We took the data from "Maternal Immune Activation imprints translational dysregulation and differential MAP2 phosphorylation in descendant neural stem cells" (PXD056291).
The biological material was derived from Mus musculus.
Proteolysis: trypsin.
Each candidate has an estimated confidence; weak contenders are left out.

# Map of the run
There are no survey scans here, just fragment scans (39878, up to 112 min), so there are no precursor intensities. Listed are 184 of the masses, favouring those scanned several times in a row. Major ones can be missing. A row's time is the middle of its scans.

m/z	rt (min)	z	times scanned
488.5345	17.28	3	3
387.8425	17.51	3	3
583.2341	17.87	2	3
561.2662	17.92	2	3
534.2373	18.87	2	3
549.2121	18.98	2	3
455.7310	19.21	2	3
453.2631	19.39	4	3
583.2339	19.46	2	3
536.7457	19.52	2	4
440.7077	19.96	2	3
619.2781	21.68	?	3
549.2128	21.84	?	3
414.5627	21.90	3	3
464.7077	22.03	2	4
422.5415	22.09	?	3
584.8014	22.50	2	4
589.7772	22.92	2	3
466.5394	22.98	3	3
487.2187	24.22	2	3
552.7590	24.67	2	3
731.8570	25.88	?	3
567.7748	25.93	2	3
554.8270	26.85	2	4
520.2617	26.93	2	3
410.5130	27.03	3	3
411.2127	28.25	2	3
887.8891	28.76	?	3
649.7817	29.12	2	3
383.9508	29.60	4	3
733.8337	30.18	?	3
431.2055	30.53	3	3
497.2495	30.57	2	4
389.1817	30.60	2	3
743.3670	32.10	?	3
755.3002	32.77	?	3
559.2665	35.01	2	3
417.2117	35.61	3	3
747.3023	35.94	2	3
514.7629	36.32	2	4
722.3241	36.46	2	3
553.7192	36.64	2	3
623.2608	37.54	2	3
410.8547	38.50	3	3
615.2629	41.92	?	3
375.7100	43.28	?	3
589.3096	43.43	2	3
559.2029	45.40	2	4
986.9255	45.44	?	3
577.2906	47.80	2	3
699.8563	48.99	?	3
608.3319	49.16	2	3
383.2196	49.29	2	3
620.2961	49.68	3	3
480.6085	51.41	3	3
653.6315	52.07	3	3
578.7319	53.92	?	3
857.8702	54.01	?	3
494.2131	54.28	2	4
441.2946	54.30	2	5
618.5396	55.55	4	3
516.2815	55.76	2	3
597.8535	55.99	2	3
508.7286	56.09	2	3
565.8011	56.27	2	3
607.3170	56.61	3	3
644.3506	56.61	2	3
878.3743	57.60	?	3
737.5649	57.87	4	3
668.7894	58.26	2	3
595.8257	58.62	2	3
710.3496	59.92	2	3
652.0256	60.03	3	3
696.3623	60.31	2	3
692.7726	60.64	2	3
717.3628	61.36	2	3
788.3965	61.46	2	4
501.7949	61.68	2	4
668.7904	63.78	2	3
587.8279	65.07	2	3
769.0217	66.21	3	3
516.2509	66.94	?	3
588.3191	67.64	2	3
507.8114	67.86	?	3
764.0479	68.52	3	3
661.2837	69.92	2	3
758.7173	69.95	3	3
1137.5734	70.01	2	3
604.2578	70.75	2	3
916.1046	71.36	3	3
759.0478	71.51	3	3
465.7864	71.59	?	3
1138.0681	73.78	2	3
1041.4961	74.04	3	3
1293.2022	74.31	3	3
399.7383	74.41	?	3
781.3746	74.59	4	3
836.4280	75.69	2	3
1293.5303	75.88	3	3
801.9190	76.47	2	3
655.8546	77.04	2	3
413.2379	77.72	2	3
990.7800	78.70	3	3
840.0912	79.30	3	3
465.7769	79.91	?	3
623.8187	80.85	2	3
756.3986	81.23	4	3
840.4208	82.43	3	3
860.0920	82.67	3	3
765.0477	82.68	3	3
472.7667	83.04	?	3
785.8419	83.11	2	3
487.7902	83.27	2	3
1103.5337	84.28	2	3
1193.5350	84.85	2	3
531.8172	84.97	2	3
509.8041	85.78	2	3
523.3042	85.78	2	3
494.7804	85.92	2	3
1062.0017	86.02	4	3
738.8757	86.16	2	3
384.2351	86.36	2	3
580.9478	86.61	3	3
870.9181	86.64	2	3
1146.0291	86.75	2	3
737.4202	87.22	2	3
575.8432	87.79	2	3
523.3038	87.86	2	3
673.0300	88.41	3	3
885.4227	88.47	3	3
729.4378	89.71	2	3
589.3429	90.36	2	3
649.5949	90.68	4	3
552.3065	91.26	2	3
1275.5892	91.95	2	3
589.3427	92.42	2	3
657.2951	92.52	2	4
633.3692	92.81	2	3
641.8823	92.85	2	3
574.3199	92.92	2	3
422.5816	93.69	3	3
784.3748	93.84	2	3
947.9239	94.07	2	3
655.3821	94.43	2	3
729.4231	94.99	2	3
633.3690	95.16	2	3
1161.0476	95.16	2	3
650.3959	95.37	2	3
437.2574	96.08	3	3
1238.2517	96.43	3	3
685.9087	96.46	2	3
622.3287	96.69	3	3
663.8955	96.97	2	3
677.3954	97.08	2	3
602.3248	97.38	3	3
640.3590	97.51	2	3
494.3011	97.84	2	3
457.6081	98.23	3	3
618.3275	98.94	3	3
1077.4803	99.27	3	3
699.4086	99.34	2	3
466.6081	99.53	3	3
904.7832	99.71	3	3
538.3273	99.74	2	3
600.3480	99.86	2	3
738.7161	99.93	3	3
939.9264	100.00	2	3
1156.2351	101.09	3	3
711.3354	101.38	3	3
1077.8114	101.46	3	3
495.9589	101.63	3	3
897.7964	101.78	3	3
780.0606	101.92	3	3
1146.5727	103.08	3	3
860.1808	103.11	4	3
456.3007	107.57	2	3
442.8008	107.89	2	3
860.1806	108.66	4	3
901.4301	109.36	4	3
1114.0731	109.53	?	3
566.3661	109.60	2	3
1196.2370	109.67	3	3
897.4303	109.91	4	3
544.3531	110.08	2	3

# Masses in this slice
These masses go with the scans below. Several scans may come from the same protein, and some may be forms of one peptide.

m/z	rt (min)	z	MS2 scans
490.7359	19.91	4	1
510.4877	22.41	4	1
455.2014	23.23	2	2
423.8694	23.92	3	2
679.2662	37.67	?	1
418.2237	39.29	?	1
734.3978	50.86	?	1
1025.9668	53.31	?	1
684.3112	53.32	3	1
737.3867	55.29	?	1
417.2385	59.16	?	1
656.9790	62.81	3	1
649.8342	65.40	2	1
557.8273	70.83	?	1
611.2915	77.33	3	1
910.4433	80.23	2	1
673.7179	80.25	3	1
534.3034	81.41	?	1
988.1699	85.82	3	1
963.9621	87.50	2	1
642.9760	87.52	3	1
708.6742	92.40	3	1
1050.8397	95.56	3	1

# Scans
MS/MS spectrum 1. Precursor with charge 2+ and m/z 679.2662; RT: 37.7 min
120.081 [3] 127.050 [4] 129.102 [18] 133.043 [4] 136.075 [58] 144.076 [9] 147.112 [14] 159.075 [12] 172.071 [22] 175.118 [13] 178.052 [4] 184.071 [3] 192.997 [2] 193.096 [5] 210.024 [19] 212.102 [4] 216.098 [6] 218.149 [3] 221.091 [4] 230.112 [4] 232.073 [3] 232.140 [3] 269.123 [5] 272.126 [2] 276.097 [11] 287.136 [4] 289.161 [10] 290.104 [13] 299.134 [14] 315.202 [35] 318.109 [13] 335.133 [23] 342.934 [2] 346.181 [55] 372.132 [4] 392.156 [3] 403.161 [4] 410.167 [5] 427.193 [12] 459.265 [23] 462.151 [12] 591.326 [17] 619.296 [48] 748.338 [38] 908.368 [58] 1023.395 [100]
Top hit: NGYDC[+57.0215]EC[+57.0215]LGGGR
Estimated probability: 99%
Other possibilities: none
Source protein: 14 kDa phosphohistidine phosphatase (Phpt1, Q9DAK9)
Peak assignments: [(133.04, "imm. C(cam)"), (136.08, "imm. Y"), (144.08, "a2"), (172.07, "b2"), (175.12, "y1"), (193.10, "int GY-CO"), (221.09, "int GY"), (232.14, "y2"), (289.16, "y3"), (318.11, "b3-NH3"), (335.13, "b3"), (346.18, "y4"), (403.16, "int EC[+57.0215]L"), (459.27, "y5"), (619.30, "y6"), (748.34, "y7"), (908.37, "y8"), (1023.40, "y9")]

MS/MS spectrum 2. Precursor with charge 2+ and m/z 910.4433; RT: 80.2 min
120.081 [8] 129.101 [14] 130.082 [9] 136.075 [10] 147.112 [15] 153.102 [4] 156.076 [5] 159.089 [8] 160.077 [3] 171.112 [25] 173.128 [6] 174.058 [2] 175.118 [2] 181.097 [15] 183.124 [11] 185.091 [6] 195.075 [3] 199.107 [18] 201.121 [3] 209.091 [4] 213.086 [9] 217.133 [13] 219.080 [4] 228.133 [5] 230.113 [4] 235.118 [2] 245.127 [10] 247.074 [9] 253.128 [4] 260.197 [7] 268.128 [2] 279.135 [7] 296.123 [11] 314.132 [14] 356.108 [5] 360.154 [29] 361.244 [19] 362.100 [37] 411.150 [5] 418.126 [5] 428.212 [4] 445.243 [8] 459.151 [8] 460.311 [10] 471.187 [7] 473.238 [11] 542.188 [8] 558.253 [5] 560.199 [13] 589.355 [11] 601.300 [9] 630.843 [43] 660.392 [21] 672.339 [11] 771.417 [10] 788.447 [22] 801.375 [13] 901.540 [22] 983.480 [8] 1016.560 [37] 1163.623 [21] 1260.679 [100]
Top hit: MDDPTPFDIQAEVTLK
Estimated probability: 99%
Other possibilities: none
Source protein: Carbonyl reductase [NADPH] 3 (Cbr3, Q8K354)
Peak assignments: [(120.08, "imm. F"), (129.10, "y1-H2O"), (147.11, "y1"), (171.11, "int PT-CO"), (173.13, "int VT-CO"), (181.10, "int PT-H2O"), (185.09, "int DP-CO"), (199.11, "int PT"), (201.12, "int VT"), (213.09, "int DP"), (217.13, "int PF-CO"), (219.08, "a2"), (245.13, "int PF"), (247.07, "b2"), (260.20, "y2"), (296.12, "int DPT-H2O"), (314.13, "int DPT"), (360.15, "int PFD"), (361.24, "y3"), (362.10, "b3"), (428.21, "int DIQA"), (459.15, "b4"), (460.31, "y4"), (473.24, "int PFDI"), (542.19, "b5-H2O"), (558.25, "int PTPFD"), (560.20, "b5"), (589.36, "y5"), (601.30, "int PFDIQ"), (630.84, "y11++"), (660.39, "y6"), (771.42, "y7-NH3"), (788.45, "y7"), (901.54, "y8"), (1016.56, "y9"), (1163.62, "y10"), (1260.68, "y11")]

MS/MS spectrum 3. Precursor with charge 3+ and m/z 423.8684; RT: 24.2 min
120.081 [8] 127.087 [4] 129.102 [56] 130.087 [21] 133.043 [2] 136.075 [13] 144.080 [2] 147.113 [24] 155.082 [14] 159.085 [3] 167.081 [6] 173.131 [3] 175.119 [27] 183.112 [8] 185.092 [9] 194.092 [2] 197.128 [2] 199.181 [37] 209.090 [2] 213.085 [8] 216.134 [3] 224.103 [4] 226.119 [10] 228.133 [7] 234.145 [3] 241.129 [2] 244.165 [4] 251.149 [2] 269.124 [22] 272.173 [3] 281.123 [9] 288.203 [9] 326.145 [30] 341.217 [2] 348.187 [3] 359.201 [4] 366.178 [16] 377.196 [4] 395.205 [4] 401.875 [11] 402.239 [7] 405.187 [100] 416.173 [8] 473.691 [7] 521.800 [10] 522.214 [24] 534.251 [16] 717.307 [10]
Top hit: IIPDC[+57.0215]HADNSK
Estimated probability: 99%
Other possibilities: none
Source protein: Upstream stimulatory factor 2 (Usf2, Q64705)
Peak assignments: [(129.10, "y1-H2O"), (130.09, "y1-NH3"), (133.04, "imm. C(cam)"), (147.11, "y1"), (199.18, "a2"), (216.13, "y2-H2O"), (234.15, "y2"), (348.19, "y3"), (416.17, "y7++"), (473.69, "y8++"), (522.21, "y9++"), (534.25, "y5")]

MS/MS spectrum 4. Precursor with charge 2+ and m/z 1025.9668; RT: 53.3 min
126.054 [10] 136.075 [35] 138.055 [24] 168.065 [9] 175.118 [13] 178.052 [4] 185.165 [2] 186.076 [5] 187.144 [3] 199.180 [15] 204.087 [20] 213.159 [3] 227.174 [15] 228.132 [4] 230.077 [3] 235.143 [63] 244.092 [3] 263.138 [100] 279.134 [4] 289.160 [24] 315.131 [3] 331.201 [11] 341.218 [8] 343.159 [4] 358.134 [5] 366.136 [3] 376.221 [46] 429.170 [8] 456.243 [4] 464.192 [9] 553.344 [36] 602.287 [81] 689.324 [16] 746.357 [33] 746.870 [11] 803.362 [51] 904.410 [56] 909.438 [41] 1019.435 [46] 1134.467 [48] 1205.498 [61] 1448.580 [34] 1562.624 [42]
Top hit: YVLLNDQADDTGGSPSENR
Estimated probability: 99%
Other possibilities: none
Source protein: DCC-interacting protein 13-beta (Appl2, Q8K3G9)
Peak assignments: [(136.08, "imm. Y"), (175.12, "y1"), (185.17, "int VL-CO"), (199.18, "int LL-CO"), (213.16, "int VL"), (227.17, "int LL"), (228.13, "int LN"), (230.08, "int ND"), (235.14, "a2"), (244.09, "int DQ"), (263.14, "b2"), (289.16, "y2"), (315.13, "int DQA"), (341.22, "int LLN"), (343.16, "int LND"), (358.13, "int NDQ"), (376.22, "b3"), (429.17, "int NDQA"), (456.24, "int LLND"), (602.29, "y5"), (689.32, "y6"), (803.36, "y8"), (904.41, "y9"), (1019.44, "y10"), (1134.47, "y11"), (1205.50, "y12"), (1448.58, "y14"), (1562.62, "y15")]

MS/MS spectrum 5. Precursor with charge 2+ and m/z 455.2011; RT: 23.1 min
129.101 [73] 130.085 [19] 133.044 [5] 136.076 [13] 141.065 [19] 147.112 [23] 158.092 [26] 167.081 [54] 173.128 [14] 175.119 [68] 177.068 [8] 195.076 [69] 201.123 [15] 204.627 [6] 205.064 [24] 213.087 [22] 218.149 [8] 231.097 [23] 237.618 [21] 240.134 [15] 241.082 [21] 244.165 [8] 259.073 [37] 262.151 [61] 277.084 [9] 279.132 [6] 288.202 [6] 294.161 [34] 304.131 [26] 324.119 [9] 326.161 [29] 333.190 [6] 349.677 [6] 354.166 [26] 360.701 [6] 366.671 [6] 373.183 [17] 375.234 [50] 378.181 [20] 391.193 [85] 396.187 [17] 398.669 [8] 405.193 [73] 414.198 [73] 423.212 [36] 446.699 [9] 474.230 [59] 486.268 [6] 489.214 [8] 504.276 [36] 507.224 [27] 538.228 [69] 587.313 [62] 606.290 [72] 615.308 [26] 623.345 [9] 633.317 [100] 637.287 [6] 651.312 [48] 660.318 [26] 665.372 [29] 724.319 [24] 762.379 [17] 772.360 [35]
Top hit: EM[+15.9949]EESIR
Estimated probability: 99%
Other possibilities: none
Source protein: Glucosidase 2 subunit beta (Prkcsh, O08795)
Peak assignments: [(158.09, "y1-NH3"), (175.12, "y1"), (213.09, "b2-CH4SO"), (259.07, "b2-H2O"), (277.08, "b2"), (288.20, "y2"), (375.23, "y3"), (486.27, "y4-H2O"), (504.28, "y4"), (615.31, "y5-H2O"), (633.32, "y5")]

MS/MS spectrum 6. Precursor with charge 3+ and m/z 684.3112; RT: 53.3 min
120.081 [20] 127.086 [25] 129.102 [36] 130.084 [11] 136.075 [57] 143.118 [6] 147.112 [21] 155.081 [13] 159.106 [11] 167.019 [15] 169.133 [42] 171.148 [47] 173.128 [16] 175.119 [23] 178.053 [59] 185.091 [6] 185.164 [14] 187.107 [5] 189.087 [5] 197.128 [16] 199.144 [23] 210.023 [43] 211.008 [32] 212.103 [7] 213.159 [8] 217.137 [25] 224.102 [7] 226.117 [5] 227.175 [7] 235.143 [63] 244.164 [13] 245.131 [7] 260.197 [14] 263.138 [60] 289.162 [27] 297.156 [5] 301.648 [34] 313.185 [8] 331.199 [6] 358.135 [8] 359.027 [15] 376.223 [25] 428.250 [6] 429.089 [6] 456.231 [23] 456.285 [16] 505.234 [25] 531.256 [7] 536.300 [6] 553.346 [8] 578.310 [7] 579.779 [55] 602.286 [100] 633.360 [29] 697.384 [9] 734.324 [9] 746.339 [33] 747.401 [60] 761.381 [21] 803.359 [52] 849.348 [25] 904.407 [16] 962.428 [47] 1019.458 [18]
The same neutral mass as scan 4, in a different charge state and at about the same time. Recurring here: that scan's b2, b3, y1, y2, y5, y8 and y9.
Top hit: YVLLNDQADDTGGSPSENR
Estimated probability: 90%
Other possibilities: none
Source protein: DCC-interacting protein 13-beta (Appl2, Q8K3G9)
Peak assignments: [(136.08, "imm. Y"), (175.12, "y1"), (235.14, "a2"), (245.13, "b2-H2O"), (263.14, "b2"), (289.16, "y2"), (301.65, "y5++"), (358.14, "int NDQ"), (376.22, "b3"), (505.23, "y4"), (602.29, "y5"), (746.34, "y7"), (803.36, "y8"), (904.41, "y9")]

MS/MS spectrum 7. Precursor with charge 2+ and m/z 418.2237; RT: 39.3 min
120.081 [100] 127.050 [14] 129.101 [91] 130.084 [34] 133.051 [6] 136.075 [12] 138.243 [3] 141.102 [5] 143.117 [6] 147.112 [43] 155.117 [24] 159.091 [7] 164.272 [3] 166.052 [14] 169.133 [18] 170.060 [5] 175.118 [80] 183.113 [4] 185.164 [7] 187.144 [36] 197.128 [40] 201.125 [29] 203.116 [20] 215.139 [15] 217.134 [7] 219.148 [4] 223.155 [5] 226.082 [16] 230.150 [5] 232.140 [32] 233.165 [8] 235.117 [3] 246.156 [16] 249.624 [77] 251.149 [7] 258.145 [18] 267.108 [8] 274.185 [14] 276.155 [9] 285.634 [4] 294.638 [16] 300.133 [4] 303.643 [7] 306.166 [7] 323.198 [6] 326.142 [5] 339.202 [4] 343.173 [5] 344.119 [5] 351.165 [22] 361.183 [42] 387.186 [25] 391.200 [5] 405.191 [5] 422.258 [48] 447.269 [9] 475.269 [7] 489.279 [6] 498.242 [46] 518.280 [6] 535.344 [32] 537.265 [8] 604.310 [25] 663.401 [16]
Top hit: [-17.0265]-QLLHEGR
Estimated probability: 98%
Other possibilities: none
Source protein: Epididymis-specific alpha-mannosidase (Man2b2, O54782)
Peak assignments: [(175.12, "y1"), (197.13, "a2"), (232.14, "y2"), (249.62, "y4++"), (306.17, "y5++"), (343.17, "y3-H2O"), (361.18, "y3"), (447.27, "a4"), (475.27, "b4"), (498.24, "y4"), (604.31, "b5")]

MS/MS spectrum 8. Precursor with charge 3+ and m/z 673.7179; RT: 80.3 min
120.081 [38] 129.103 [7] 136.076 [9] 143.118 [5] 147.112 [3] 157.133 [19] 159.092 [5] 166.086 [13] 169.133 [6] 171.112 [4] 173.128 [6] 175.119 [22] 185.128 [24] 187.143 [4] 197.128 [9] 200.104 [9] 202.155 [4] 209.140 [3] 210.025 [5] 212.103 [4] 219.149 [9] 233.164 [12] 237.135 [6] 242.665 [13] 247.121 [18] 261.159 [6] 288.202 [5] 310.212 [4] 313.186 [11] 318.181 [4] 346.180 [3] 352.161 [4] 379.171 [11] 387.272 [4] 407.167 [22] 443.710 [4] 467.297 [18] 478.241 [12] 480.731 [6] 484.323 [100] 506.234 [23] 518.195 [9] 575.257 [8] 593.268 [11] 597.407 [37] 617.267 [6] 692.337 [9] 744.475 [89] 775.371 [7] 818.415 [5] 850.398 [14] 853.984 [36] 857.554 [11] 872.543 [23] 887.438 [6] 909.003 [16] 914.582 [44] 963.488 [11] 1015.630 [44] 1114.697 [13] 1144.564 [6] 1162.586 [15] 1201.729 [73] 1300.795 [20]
Top hit: IAQPGDHVSVTGIFLPVLR
Estimated probability: 99%
Other possibilities: none
Source protein: DNA replication licensing factor MCM7 (Mcm7, Q61881)
Peak assignments: [(120.08, "imm. F"), (143.12, "int GI-CO"), (157.13, "a2"), (169.13, "int PV-CO"), (171.11, "int GI"), (175.12, "y1"), (185.13, "b2"), (197.13, "int PV"), (200.10, "int AQ"), (209.14, "int HV-CO"), (233.16, "int IF-CO"), (237.14, "int HV"), (242.67, "y4++"), (261.16, "int IF"), (288.20, "y2"), (310.21, "int LPV"), (313.19, "b3"), (318.18, "int GIF"), (352.16, "int DHV"), (387.27, "y3"), (407.17, "int PGDH"), (467.30, "y4-NH3"), (484.32, "y4"), (506.23, "int PGDHV"), (593.27, "int PGDHVS"), (597.41, "y5"), (744.48, "y6"), (818.42, "b8"), (853.98, "y16++"), (857.55, "y7"), (887.44, "b9-H2O"), (909.00, "y17-H2O++"), (914.58, "y8"), (1015.63, "y9"), (1114.70, "y10"), (1144.56, "b12-H2O"), (1162.59, "b12"), (1201.73, "y11"), (1300.80, "y12")]

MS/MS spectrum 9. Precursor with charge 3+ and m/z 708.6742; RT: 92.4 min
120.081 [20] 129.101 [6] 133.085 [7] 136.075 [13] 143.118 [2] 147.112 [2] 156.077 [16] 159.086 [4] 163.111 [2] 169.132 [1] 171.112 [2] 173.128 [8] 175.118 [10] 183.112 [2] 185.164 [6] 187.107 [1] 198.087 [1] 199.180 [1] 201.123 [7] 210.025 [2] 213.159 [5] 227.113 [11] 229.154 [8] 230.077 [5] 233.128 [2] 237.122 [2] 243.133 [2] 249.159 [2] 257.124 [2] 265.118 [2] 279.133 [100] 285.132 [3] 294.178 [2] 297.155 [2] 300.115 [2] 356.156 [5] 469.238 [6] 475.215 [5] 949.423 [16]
Top hit: TGFQQMAQGLLSETYLEAH
Estimated probability: 90%
Other possibilities: none
Source protein: DNA replication licensing factor MCM7 (Mcm7, Q61881)
Peak assignments: [(120.08, "imm. F"), (136.08, "imm. Y"), (156.08, "y1"), (227.11, "y2"), (257.12, "int AQG"), (356.16, "y3"), (469.24, "y4"), (475.22, "y8++"), (949.42, "b9")]

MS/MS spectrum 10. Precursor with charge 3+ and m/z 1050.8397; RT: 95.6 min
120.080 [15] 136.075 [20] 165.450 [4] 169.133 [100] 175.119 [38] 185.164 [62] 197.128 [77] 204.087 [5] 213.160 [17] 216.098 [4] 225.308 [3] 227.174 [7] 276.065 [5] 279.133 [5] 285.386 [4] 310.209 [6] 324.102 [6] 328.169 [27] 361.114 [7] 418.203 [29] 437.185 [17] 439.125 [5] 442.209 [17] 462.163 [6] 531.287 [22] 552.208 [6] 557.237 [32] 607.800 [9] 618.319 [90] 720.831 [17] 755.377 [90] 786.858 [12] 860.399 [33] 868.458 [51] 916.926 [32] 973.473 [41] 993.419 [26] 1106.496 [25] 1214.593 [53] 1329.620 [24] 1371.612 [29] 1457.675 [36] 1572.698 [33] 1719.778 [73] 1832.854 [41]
Top hit: LVPVMNDC[+57.0215]YILLFDQDTNMLHSIQDR
Estimated probability: 99%
Other possibilities: none
Source protein: Epididymis-specific alpha-mannosidase (Man2b2, O54782)
Peak assignments: [(120.08, "imm. F"), (136.08, "imm. Y"), (169.13, "int VP-CO"), (175.12, "y1"), (185.16, "a2"), (197.13, "int VP"), (213.16, "b2"), (216.10, "int TN"), (227.17, "int IL"), (276.07, "int DC[+57.0215]"), (310.21, "b3"), (324.10, "int C[+57.0215]Y"), (328.17, "int PVM"), (361.11, "int MND"), (418.20, "y3"), (437.19, "int C[+57.0215]YI"), (439.13, "int DC[+57.0215]Y"), (442.21, "int PVMN"), (462.16, "int DTNM"), (531.29, "y4"), (552.21, "int DC[+57.0215]YI"), (557.24, "int PVMND"), (607.80, "y10++"), (618.32, "y5"), (720.83, "y12-NH3++"), (755.38, "y6"), (786.86, "y13++"), (860.40, "y14++"), (868.46, "y7"), (916.93, "y15++"), (973.47, "y16++"), (1214.59, "y10"), (1329.62, "y11"), (1371.61, "y22++"), (1457.68, "y12"), (1572.70, "y13"), (1719.78, "y14"), (1832.85, "y15")]

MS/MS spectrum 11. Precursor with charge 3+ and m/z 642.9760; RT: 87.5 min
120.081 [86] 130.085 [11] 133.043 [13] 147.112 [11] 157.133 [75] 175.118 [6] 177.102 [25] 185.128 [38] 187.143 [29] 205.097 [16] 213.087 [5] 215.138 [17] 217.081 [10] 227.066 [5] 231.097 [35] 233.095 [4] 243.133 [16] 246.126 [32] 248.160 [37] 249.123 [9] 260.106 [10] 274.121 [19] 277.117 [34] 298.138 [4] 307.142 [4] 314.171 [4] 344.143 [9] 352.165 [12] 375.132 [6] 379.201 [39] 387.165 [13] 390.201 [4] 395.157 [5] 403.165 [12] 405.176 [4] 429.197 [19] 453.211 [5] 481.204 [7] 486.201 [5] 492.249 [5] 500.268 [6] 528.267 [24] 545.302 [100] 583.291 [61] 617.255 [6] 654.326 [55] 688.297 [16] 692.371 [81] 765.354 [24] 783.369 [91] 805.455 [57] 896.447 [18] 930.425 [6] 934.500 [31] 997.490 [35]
Top hit: ALEDVC[+57.0215]IETIEAGFMTK
Estimated probability: 99%
Other possibilities: none
Source protein: Isocitrate dehydrogenase [NADP] cytoplasmic (Idh1, O88844)
Peak assignments: [(120.08, "imm. F"), (130.09, "y1-NH3"), (133.04, "imm. C(cam)"), (147.11, "y1"), (157.13, "a2"), (185.13, "b2"), (187.14, "int TI-CO"), (213.09, "int ET-H2O"), (215.14, "int TI"), (231.10, "int ET"), (233.10, "int MT"), (243.13, "int LE"), (246.13, "int C[+57.0215]I-CO"), (248.16, "y2"), (260.11, "int VC[+57.0215]"), (274.12, "int C[+57.0215]I"), (314.17, "b3"), (344.14, "int EDV"), (375.13, "int DVC[+57.0215]"), (379.20, "y3"), (403.17, "int C[+57.0215]IE"), (405.18, "int EAGF"), (429.20, "b4"), (500.27, "a5"), (528.27, "b5"), (583.29, "y5"), (654.33, "y6"), (688.30, "b6"), (765.35, "y7-H2O"), (783.37, "y7"), (896.45, "y8"), (930.43, "b8"), (997.49, "y9")]
Another precursor seems to contribute: GFFELFPSVSR (2+, m/z 643.33): y1 175.12, b2 205.10, b3 352.17, b4 481.20, y5 545.30, y6 692.37, y7 805.46, y8 934.50

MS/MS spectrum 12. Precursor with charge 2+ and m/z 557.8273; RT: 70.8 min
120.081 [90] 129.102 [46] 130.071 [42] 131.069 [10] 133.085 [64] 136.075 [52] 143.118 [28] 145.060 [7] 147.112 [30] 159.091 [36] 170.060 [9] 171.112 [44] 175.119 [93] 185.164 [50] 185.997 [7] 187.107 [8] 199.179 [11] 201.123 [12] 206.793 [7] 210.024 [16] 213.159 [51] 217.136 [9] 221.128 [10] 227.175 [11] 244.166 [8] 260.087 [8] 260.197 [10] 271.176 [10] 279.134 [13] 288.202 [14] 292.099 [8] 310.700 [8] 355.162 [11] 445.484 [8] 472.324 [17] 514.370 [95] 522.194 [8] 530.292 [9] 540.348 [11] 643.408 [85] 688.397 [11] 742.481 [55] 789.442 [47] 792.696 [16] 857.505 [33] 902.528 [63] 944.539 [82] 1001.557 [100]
Top hit: LGSDVELLLR
Estimated probability: 99%
Other possibilities: none
Source protein: Complex III assembly factor LYRM7 (Lyrm7, Q9DA03)
Peak assignments: [(143.12, "a2"), (145.06, "int GS"), (171.11, "b2"), (175.12, "y1"), (199.18, "int LL-CO"), (227.18, "int LL"), (260.09, "int GSD"), (271.18, "y2-NH3"), (288.20, "y2"), (355.16, "b4-H2O"), (514.37, "y4"), (643.41, "y5"), (742.48, "y6"), (857.51, "y7"), (944.54, "y8"), (1001.56, "y9")]

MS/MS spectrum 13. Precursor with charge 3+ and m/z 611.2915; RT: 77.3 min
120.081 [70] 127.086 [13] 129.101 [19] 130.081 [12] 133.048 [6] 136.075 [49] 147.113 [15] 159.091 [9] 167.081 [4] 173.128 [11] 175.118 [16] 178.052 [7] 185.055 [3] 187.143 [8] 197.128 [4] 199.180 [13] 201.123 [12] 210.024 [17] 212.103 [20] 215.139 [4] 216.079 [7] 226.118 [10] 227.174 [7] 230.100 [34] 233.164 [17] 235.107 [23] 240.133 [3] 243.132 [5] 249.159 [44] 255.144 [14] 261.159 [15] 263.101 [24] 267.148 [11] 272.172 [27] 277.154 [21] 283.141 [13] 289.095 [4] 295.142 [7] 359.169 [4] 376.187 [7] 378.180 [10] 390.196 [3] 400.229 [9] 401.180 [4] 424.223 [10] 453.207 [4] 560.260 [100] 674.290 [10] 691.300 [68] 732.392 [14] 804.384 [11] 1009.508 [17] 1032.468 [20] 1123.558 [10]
Top hit: LYFFTQGGNLMC[+57.0215]QPR
Estimated probability: 99%
Other possibilities: none
Source protein: DCC-interacting protein 13-beta (Appl2, Q8K3G9)
Peak assignments: [(120.08, "imm. F"), (136.08, "imm. Y"), (175.12, "y1"), (226.12, "int QP"), (249.16, "a2"), (255.14, "y2-NH3"), (267.15, "int FF-CO"), (272.17, "y2"), (277.15, "b2"), (289.10, "int C[+57.0215]Q"), (295.14, "int FF"), (400.23, "y3"), (424.22, "b3"), (560.26, "y4"), (691.30, "y5"), (804.38, "y6"), (1032.47, "y9"), (1123.56, "b10-H2O")]

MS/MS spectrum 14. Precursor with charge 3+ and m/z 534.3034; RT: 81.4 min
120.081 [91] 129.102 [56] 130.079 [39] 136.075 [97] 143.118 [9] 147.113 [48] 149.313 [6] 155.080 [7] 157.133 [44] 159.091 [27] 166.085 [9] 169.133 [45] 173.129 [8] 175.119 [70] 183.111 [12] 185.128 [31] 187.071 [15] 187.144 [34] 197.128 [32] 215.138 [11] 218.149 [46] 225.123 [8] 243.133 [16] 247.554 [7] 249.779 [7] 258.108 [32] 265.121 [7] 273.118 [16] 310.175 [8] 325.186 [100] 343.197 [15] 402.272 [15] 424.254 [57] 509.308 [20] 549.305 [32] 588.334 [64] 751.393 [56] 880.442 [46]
Top hit: LAPVQVLEYGEAIAK
Estimated probability: 99%
Other possibilities: none
Source protein: Sorbin and SH3 domain-containing protein 1 (Sorbs1, Q62417)
Peak assignments: [(129.10, "y1-H2O"), (136.08, "imm. Y"), (147.11, "y1"), (157.13, "a2"), (185.13, "b2"), (218.15, "y2"), (258.11, "int GEA"), (325.19, "int PVQ"), (402.27, "y4"), (424.25, "int PVQV"), (509.31, "b5"), (588.33, "y6"), (751.39, "y7"), (880.44, "y8")]

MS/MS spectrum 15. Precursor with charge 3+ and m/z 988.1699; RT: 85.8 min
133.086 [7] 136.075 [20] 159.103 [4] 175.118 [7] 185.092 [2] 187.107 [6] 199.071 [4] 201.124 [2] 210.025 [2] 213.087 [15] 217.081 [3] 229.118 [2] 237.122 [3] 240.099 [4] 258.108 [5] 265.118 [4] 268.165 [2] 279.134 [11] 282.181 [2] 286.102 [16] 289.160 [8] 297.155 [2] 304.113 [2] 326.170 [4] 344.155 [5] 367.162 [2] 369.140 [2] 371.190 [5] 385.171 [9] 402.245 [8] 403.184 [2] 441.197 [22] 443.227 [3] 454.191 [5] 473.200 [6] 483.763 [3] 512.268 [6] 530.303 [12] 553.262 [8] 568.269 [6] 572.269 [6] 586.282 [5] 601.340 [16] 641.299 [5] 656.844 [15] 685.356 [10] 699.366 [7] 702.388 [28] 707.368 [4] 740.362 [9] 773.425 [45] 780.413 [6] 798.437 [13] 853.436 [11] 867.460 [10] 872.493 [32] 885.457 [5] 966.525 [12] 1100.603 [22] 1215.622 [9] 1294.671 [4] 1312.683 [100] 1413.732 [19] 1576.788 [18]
Top hit: VSQQELLSVSESVYTPDIDVATAQINR
Estimated probability: 99%
Other possibilities: none
Source protein: DCC-interacting protein 13-beta (Appl2, Q8K3G9)
Peak assignments: [(136.08, "imm. Y"), (175.12, "y1"), (185.09, "int PD-CO"), (187.11, "b2"), (199.07, "int SE-H2O"), (201.12, "int LS"), (213.09, "int PD"), (217.08, "int SE"), (229.12, "int DI"), (237.12, "int YT-CO"), (240.10, "int QE-H2O"), (258.11, "int QE"), (265.12, "int YT"), (286.10, "int SES-H2O"), (289.16, "y2"), (297.16, "b3-H2O"), (304.11, "int SES"), (326.17, "int PDI"), (344.16, "int SQQ"), (371.19, "int QEL"), (402.25, "y3"), (403.18, "int SVSE"), (441.20, "int PDID"), (443.23, "b4"), (473.20, "int SQQE"), (530.30, "y4"), (572.27, "b5"), (601.34, "y5"), (656.84, "y12++"), (685.36, "b6"), (702.39, "y6"), (707.37, "y13++"), (773.43, "y7"), (798.44, "b7"), (867.46, "b8-H2O"), (872.49, "y8"), (885.46, "b8"), (966.53, "b9-H2O"), (1100.60, "y10"), (1215.62, "y11"), (1294.67, "y12-H2O"), (1312.68, "y12"), (1413.73, "y13"), (1576.79, "y14")]

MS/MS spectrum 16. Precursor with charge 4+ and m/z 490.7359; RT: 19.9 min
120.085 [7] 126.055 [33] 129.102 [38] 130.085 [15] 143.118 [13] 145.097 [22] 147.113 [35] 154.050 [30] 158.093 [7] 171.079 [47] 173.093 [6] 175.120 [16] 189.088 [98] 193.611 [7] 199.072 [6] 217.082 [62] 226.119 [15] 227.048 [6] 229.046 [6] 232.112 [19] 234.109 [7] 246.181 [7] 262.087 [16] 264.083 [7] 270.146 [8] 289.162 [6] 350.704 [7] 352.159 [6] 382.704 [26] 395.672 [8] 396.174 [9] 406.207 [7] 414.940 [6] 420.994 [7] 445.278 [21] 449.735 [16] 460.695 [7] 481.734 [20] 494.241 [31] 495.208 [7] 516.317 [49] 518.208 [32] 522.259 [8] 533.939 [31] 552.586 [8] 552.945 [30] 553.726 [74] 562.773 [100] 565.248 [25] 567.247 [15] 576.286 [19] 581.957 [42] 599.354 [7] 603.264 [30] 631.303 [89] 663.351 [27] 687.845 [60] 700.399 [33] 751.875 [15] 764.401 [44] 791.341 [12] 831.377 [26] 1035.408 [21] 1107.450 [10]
Top hit: SESGPQLHHRPC[+57.0215]PASSGR
Estimated probability: 99%
Other possibilities: none
Source protein: Phosphatidylinositol-3,5-bisphosphate 3-phosphatase MTMR3 (Mtmr3, Q8K296)
Peak assignments: [(158.09, "y1-NH3"), (175.12, "y1"), (189.09, "a2"), (199.07, "b2-H2O"), (217.08, "b2"), (226.12, "int PQ"), (406.21, "y4"), (494.24, "y9++"), (533.94, "y14+++"), (552.95, "y15+++"), (562.77, "y10++"), (581.96, "y16+++"), (631.30, "y11++"), (687.85, "y12++"), (751.88, "y13++"), (831.38, "y8")]

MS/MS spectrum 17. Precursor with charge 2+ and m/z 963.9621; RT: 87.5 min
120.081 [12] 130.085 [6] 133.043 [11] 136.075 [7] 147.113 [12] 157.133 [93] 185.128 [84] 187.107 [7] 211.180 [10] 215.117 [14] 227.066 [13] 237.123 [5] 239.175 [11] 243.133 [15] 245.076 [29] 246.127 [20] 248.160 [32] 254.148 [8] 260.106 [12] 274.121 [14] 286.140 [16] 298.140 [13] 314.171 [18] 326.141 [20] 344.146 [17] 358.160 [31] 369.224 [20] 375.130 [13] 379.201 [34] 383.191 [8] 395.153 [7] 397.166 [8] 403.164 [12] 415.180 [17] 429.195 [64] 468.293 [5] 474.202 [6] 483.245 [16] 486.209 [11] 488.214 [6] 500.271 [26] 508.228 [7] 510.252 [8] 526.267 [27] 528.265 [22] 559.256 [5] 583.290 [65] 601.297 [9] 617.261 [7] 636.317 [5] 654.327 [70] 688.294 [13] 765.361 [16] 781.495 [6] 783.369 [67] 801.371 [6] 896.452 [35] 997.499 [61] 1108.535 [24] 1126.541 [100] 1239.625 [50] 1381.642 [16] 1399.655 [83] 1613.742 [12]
The same neutral mass as scan 11, in a different charge state and at about the same time. Shared peaks include that scan's y1, y2, y3, y5, y6, y7, y8 and y9.
Top hit: ALEDVC[+57.0215]IETIEAGFMTK
Estimated probability: 99%
Other possibilities: none
Source protein: Isocitrate dehydrogenase [NADP] cytoplasmic (Idh1, O88844)
Peak assignments: [(120.08, "imm. F"), (130.09, "y1-NH3"), (133.04, "imm. C(cam)"), (147.11, "y1"), (157.13, "a2"), (185.13, "b2"), (227.07, "int ED-H2O"), (243.13, "int LE"), (245.08, "int ED"), (246.13, "int C[+57.0215]I-CO"), (248.16, "y2"), (260.11, "int VC[+57.0215]"), (274.12, "int C[+57.0215]I"), (314.17, "b3"), (344.15, "int EDV"), (358.16, "int LED"), (375.13, "int DVC[+57.0215]"), (379.20, "y3"), (403.16, "int C[+57.0215]IE"), (429.20, "b4"), (488.21, "int DVC[+57.0215]I"), (500.27, "a5"), (510.25, "b5-H2O"), (526.27, "y4"), (528.27, "b5"), (583.29, "y5"), (636.32, "y6-H2O"), (654.33, "y6"), (688.29, "b6"), (765.36, "y7-H2O"), (783.37, "y7"), (896.45, "y8"), (997.50, "y9"), (1108.54, "y10-H2O"), (1126.54, "y10"), (1239.63, "y11"), (1381.64, "y12-H2O"), (1399.66, "y12"), (1613.74, "y14")]

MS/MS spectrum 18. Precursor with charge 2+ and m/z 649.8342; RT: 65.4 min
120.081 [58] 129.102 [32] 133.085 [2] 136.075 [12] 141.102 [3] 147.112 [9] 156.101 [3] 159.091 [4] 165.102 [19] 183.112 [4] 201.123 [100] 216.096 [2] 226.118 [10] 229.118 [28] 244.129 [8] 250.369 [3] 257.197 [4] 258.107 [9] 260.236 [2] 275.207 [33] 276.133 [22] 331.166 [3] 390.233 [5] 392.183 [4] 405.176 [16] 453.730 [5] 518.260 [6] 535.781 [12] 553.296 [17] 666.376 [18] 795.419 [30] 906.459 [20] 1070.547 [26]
Top hit: DIFQEIYDKK
Estimated probability: 99%
Other possibilities: none
Source protein: Isocitrate dehydrogenase [NADP] cytoplasmic (Idh1, O88844)
Peak assignments: [(120.08, "imm. F"), (129.10, "y1-H2O"), (136.08, "imm. Y"), (147.11, "y1"), (201.12, "a2"), (229.12, "b2"), (244.13, "int DK"), (257.20, "y2-H2O"), (258.11, "int QE"), (275.21, "y2"), (276.13, "int FQ"), (390.23, "y3"), (405.18, "int FQE"), (453.73, "y7-NH3++"), (518.26, "int IFQE"), (535.78, "y8++"), (553.30, "y4"), (666.38, "y5"), (795.42, "y6"), (906.46, "y7-NH3"), (1070.55, "y8")]

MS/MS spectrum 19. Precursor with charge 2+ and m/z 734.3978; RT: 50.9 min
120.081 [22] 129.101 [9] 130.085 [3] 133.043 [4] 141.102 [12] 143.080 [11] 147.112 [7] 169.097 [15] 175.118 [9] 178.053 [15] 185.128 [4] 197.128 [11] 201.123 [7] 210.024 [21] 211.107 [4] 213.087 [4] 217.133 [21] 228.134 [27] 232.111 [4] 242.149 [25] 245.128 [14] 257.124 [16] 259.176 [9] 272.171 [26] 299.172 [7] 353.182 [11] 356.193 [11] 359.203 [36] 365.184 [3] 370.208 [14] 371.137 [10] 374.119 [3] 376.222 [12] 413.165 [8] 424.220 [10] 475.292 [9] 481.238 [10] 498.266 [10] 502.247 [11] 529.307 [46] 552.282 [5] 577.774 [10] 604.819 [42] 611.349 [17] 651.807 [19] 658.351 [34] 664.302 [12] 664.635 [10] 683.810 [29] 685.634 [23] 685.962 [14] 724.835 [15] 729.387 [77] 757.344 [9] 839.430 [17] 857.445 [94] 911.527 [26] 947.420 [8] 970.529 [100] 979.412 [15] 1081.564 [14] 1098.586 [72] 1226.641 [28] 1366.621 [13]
Top hit: AAVQQLQAEGLSPR
Estimated probability: 99%
Other possibilities: none
Source protein: Carbonyl reductase [NADPH] 3 (Cbr3, Q8K354)
Peak assignments: [(143.08, "b2"), (175.12, "y1"), (201.12, "int LS"), (228.13, "int VQ"), (242.15, "b3"), (257.12, "int QQ"), (272.17, "y2"), (299.17, "int AVQ"), (353.18, "b4-NH3"), (356.19, "y7-H2O++"), (359.20, "y3"), (370.21, "b4"), (481.24, "b5-NH3"), (498.27, "b5"), (529.31, "y5"), (604.82, "y11-H2O++"), (611.35, "b6"), (658.35, "y6"), (729.39, "y7"), (839.43, "y8-H2O"), (857.45, "y8"), (970.53, "y9"), (1081.56, "y10-NH3"), (1098.59, "y10"), (1226.64, "y11")]

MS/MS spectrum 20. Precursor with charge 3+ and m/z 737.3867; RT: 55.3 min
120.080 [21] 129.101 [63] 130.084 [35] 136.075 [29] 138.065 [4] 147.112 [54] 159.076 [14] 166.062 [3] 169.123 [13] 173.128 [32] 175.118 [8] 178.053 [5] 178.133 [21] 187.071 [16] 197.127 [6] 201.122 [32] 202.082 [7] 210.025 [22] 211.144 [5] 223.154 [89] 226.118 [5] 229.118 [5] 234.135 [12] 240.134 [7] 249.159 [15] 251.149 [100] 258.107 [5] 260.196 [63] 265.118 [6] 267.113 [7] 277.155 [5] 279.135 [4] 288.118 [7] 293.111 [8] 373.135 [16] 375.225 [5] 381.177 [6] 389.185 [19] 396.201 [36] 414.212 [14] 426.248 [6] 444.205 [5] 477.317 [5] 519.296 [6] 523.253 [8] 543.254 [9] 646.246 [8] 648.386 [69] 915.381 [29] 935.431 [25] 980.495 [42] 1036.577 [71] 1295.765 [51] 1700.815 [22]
Top hit: HLYEAGEDPVLSRPATVDLK
Estimated probability: 90%
Other possibilities: none
Source protein: Epididymis-specific alpha-mannosidase (Man2b2, O54782)
Peak assignments: [(129.10, "y1-H2O"), (130.08, "y1-NH3"), (136.08, "imm. Y"), (147.11, "y1"), (159.08, "int GE-CO"), (173.13, "int LS-CO"), (187.07, "int GE"), (197.13, "int PV"), (201.12, "int LS"), (223.15, "a2"), (229.12, "int DL"), (249.16, "int LY-CO"), (251.15, "b2"), (258.11, "int EAG"), (260.20, "y2"), (265.12, "int YE-CO"), (277.16, "int LY"), (293.11, "int YE"), (373.14, "int AGED"), (375.23, "y3"), (396.20, "b3-H2O"), (414.21, "b3"), (426.25, "int RPAT"), (543.25, "b4"), (648.39, "y12++"), (915.38, "b8"), (980.50, "y18++"), (1295.77, "y12")]

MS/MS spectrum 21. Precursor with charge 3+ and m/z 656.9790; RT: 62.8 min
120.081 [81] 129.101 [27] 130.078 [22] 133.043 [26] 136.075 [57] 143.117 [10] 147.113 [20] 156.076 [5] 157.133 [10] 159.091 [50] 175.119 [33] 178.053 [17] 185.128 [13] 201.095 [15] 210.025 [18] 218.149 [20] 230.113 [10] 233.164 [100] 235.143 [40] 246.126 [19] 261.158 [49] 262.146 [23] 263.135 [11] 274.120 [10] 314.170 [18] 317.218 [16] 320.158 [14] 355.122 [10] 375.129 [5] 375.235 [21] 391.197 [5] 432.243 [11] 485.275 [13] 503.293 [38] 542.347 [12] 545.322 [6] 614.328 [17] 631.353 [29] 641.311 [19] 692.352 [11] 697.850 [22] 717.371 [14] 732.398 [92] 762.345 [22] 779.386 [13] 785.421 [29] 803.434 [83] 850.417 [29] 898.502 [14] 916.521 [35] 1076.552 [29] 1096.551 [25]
Top hit: VYGAQNEMC[+57.0215]LATQQLSR
Estimated probability: 99%
Other possibilities: none
Source protein: DCC-interacting protein 13-beta (Appl2, Q8K3G9)
Peak assignments: [(133.04, "imm. C(cam)"), (136.08, "imm. Y"), (157.13, "int LA-CO"), (175.12, "y1"), (185.13, "int LA"), (230.11, "int TQ"), (235.14, "a2"), (246.13, "int C[+57.0215]L-CO"), (263.14, "b2"), (274.12, "int C[+57.0215]L"), (320.16, "b3"), (375.24, "y3"), (391.20, "b4"), (503.29, "y4"), (614.33, "y5-NH3"), (631.35, "y5"), (732.40, "y6"), (762.35, "b7"), (785.42, "y7-H2O"), (803.43, "y7"), (898.50, "y8-H2O"), (916.52, "y8"), (1076.55, "y9")]

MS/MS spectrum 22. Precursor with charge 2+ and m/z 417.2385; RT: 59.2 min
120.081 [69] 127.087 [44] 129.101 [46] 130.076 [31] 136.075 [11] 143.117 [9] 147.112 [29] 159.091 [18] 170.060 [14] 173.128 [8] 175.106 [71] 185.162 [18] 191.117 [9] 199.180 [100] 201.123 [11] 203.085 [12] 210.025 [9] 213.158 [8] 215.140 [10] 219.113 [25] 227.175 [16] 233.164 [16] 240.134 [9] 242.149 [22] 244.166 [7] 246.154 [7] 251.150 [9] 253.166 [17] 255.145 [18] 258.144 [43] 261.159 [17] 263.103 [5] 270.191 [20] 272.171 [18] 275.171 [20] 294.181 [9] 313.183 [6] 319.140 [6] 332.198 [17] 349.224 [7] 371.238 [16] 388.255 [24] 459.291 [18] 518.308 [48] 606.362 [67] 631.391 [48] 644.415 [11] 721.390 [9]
Top hit: AMLFVPR
Estimated probability: 70%
Other possibilities: none
Source protein: Xaa-Pro aminopeptidase 3 (Xpnpep3, B7ZMP1), if the peptide is right
Peak assignments: [(120.08, "imm. F"), (203.09, "b2"), (255.15, "y2-NH3"), (272.17, "y2"), (371.24, "y3"), (518.31, "y4"), (631.39, "y5")]

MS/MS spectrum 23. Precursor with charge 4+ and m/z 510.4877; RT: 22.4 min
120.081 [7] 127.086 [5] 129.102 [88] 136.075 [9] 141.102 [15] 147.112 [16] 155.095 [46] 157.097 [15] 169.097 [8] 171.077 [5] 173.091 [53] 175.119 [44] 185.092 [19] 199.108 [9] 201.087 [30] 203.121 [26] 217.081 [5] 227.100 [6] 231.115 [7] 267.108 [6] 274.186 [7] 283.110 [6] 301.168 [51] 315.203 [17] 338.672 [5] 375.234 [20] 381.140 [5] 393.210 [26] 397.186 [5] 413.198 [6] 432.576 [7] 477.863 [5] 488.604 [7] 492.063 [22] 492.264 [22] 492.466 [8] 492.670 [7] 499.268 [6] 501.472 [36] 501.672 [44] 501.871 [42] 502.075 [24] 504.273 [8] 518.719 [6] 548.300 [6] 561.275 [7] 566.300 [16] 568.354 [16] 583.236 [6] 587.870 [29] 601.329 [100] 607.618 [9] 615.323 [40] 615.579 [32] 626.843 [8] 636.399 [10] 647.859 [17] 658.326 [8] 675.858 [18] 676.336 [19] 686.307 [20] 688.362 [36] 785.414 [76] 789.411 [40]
Top hit: AEEDDEKDKGHPSPEISR
Estimated probability: 90%
Other possibilities: none
Source protein: Zinc finger and SCAN domain-containing protein 21 (Zscan21, Q07231)
Peak assignments: [(173.09, "a2"), (175.12, "y1"), (201.09, "b2"), (301.17, "y5++"), (375.23, "y3"), (393.21, "y7++"), (504.27, "y4"), (601.33, "y5"), (675.86, "y12++"), (688.36, "y6"), (785.41, "y7")]

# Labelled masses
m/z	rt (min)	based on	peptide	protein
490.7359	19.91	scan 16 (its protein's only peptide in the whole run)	SESGPQLHHRPC[+57.0215]PASSGR	Mtmr3 (rests on one peptide)
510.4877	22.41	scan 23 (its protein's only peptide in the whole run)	AEEDDEKDKGHPSPEISR	Zscan21 (rests on one peptide)
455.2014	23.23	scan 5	EM[+15.9949]EESIR	Prkcsh
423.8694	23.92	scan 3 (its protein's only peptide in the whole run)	IIPDC[+57.0215]HADNSK	Usf2 (rests on one peptide)
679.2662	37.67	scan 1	NGYDC[+57.0215]EC[+57.0215]LGGGR	Phpt1
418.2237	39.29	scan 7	[-17.0265]-QLLHEGR	Man2b2
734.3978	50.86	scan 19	AAVQQLQAEGLSPR	Cbr3
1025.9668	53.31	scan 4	YVLLNDQADDTGGSPSENR	Appl2
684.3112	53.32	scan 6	YVLLNDQADDTGGSPSENR	Appl2
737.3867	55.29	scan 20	HLYEAGEDPVLSRPATVDLK	Man2b2
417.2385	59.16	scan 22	AMLFVPR (uncertain)	Xpnpep3, if the peptide is right
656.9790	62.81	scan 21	VYGAQNEMC[+57.0215]LATQQLSR	Appl2
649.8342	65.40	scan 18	DIFQEIYDKK	Idh1
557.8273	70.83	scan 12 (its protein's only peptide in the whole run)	LGSDVELLLR	Lyrm7 (rests on one peptide)
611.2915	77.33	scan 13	LYFFTQGGNLMC[+57.0215]QPR	Appl2
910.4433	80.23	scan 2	MDDPTPFDIQAEVTLK	Cbr3
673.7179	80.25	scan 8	IAQPGDHVSVTGIFLPVLR	Mcm7
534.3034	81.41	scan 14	LAPVQVLEYGEAIAK	Sorbs1
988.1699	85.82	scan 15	VSQQELLSVSESVYTPDIDVATAQINR	Appl2
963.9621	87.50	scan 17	ALEDVC[+57.0215]IETIEAGFMTK	Idh1
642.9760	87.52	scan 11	ALEDVC[+57.0215]IETIEAGFMTK	Idh1
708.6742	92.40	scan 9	TGFQQMAQGLLSETYLEAH	Mcm7
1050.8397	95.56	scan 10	LVPVMNDC[+57.0215]YILLFDQDTNMLHSIQDR	Man2b2

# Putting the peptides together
- Scans 2 and 19: 2 peptides of Carbonyl reductase [NADPH] 3 (Cbr3, Q8K354). These scans cover residues 45-58 and 97-112 of its 277 residues.
- Scans 4, 6, 13, 15 and 21: 4 peptides of DCC-interacting protein 13-beta (Appl2, Q8K3G9). These scans cover residues 47-63, 249-275, 300-314 and 638-656 of its 662 residues.
- Scans 7, 10 and 20: 3 peptides of Epididymis-specific alpha-mannosidase (Man2b2, O54782). These scans cover residues 98-104, 592-617 and 929-948 of its 1018 residues.
- Scans 8 and 9: 2 peptides of DNA replication licensing factor MCM7 (Mcm7, Q61881). These scans cover residues 264-301 of its 719 residues.
- Scans 11, 17 and 18: 2 peptides of Isocitrate dehydrogenase [NADP] cytoplasmic (Idh1, O88844). These scans cover residues 225-234 and 358-374 of its 414 residues.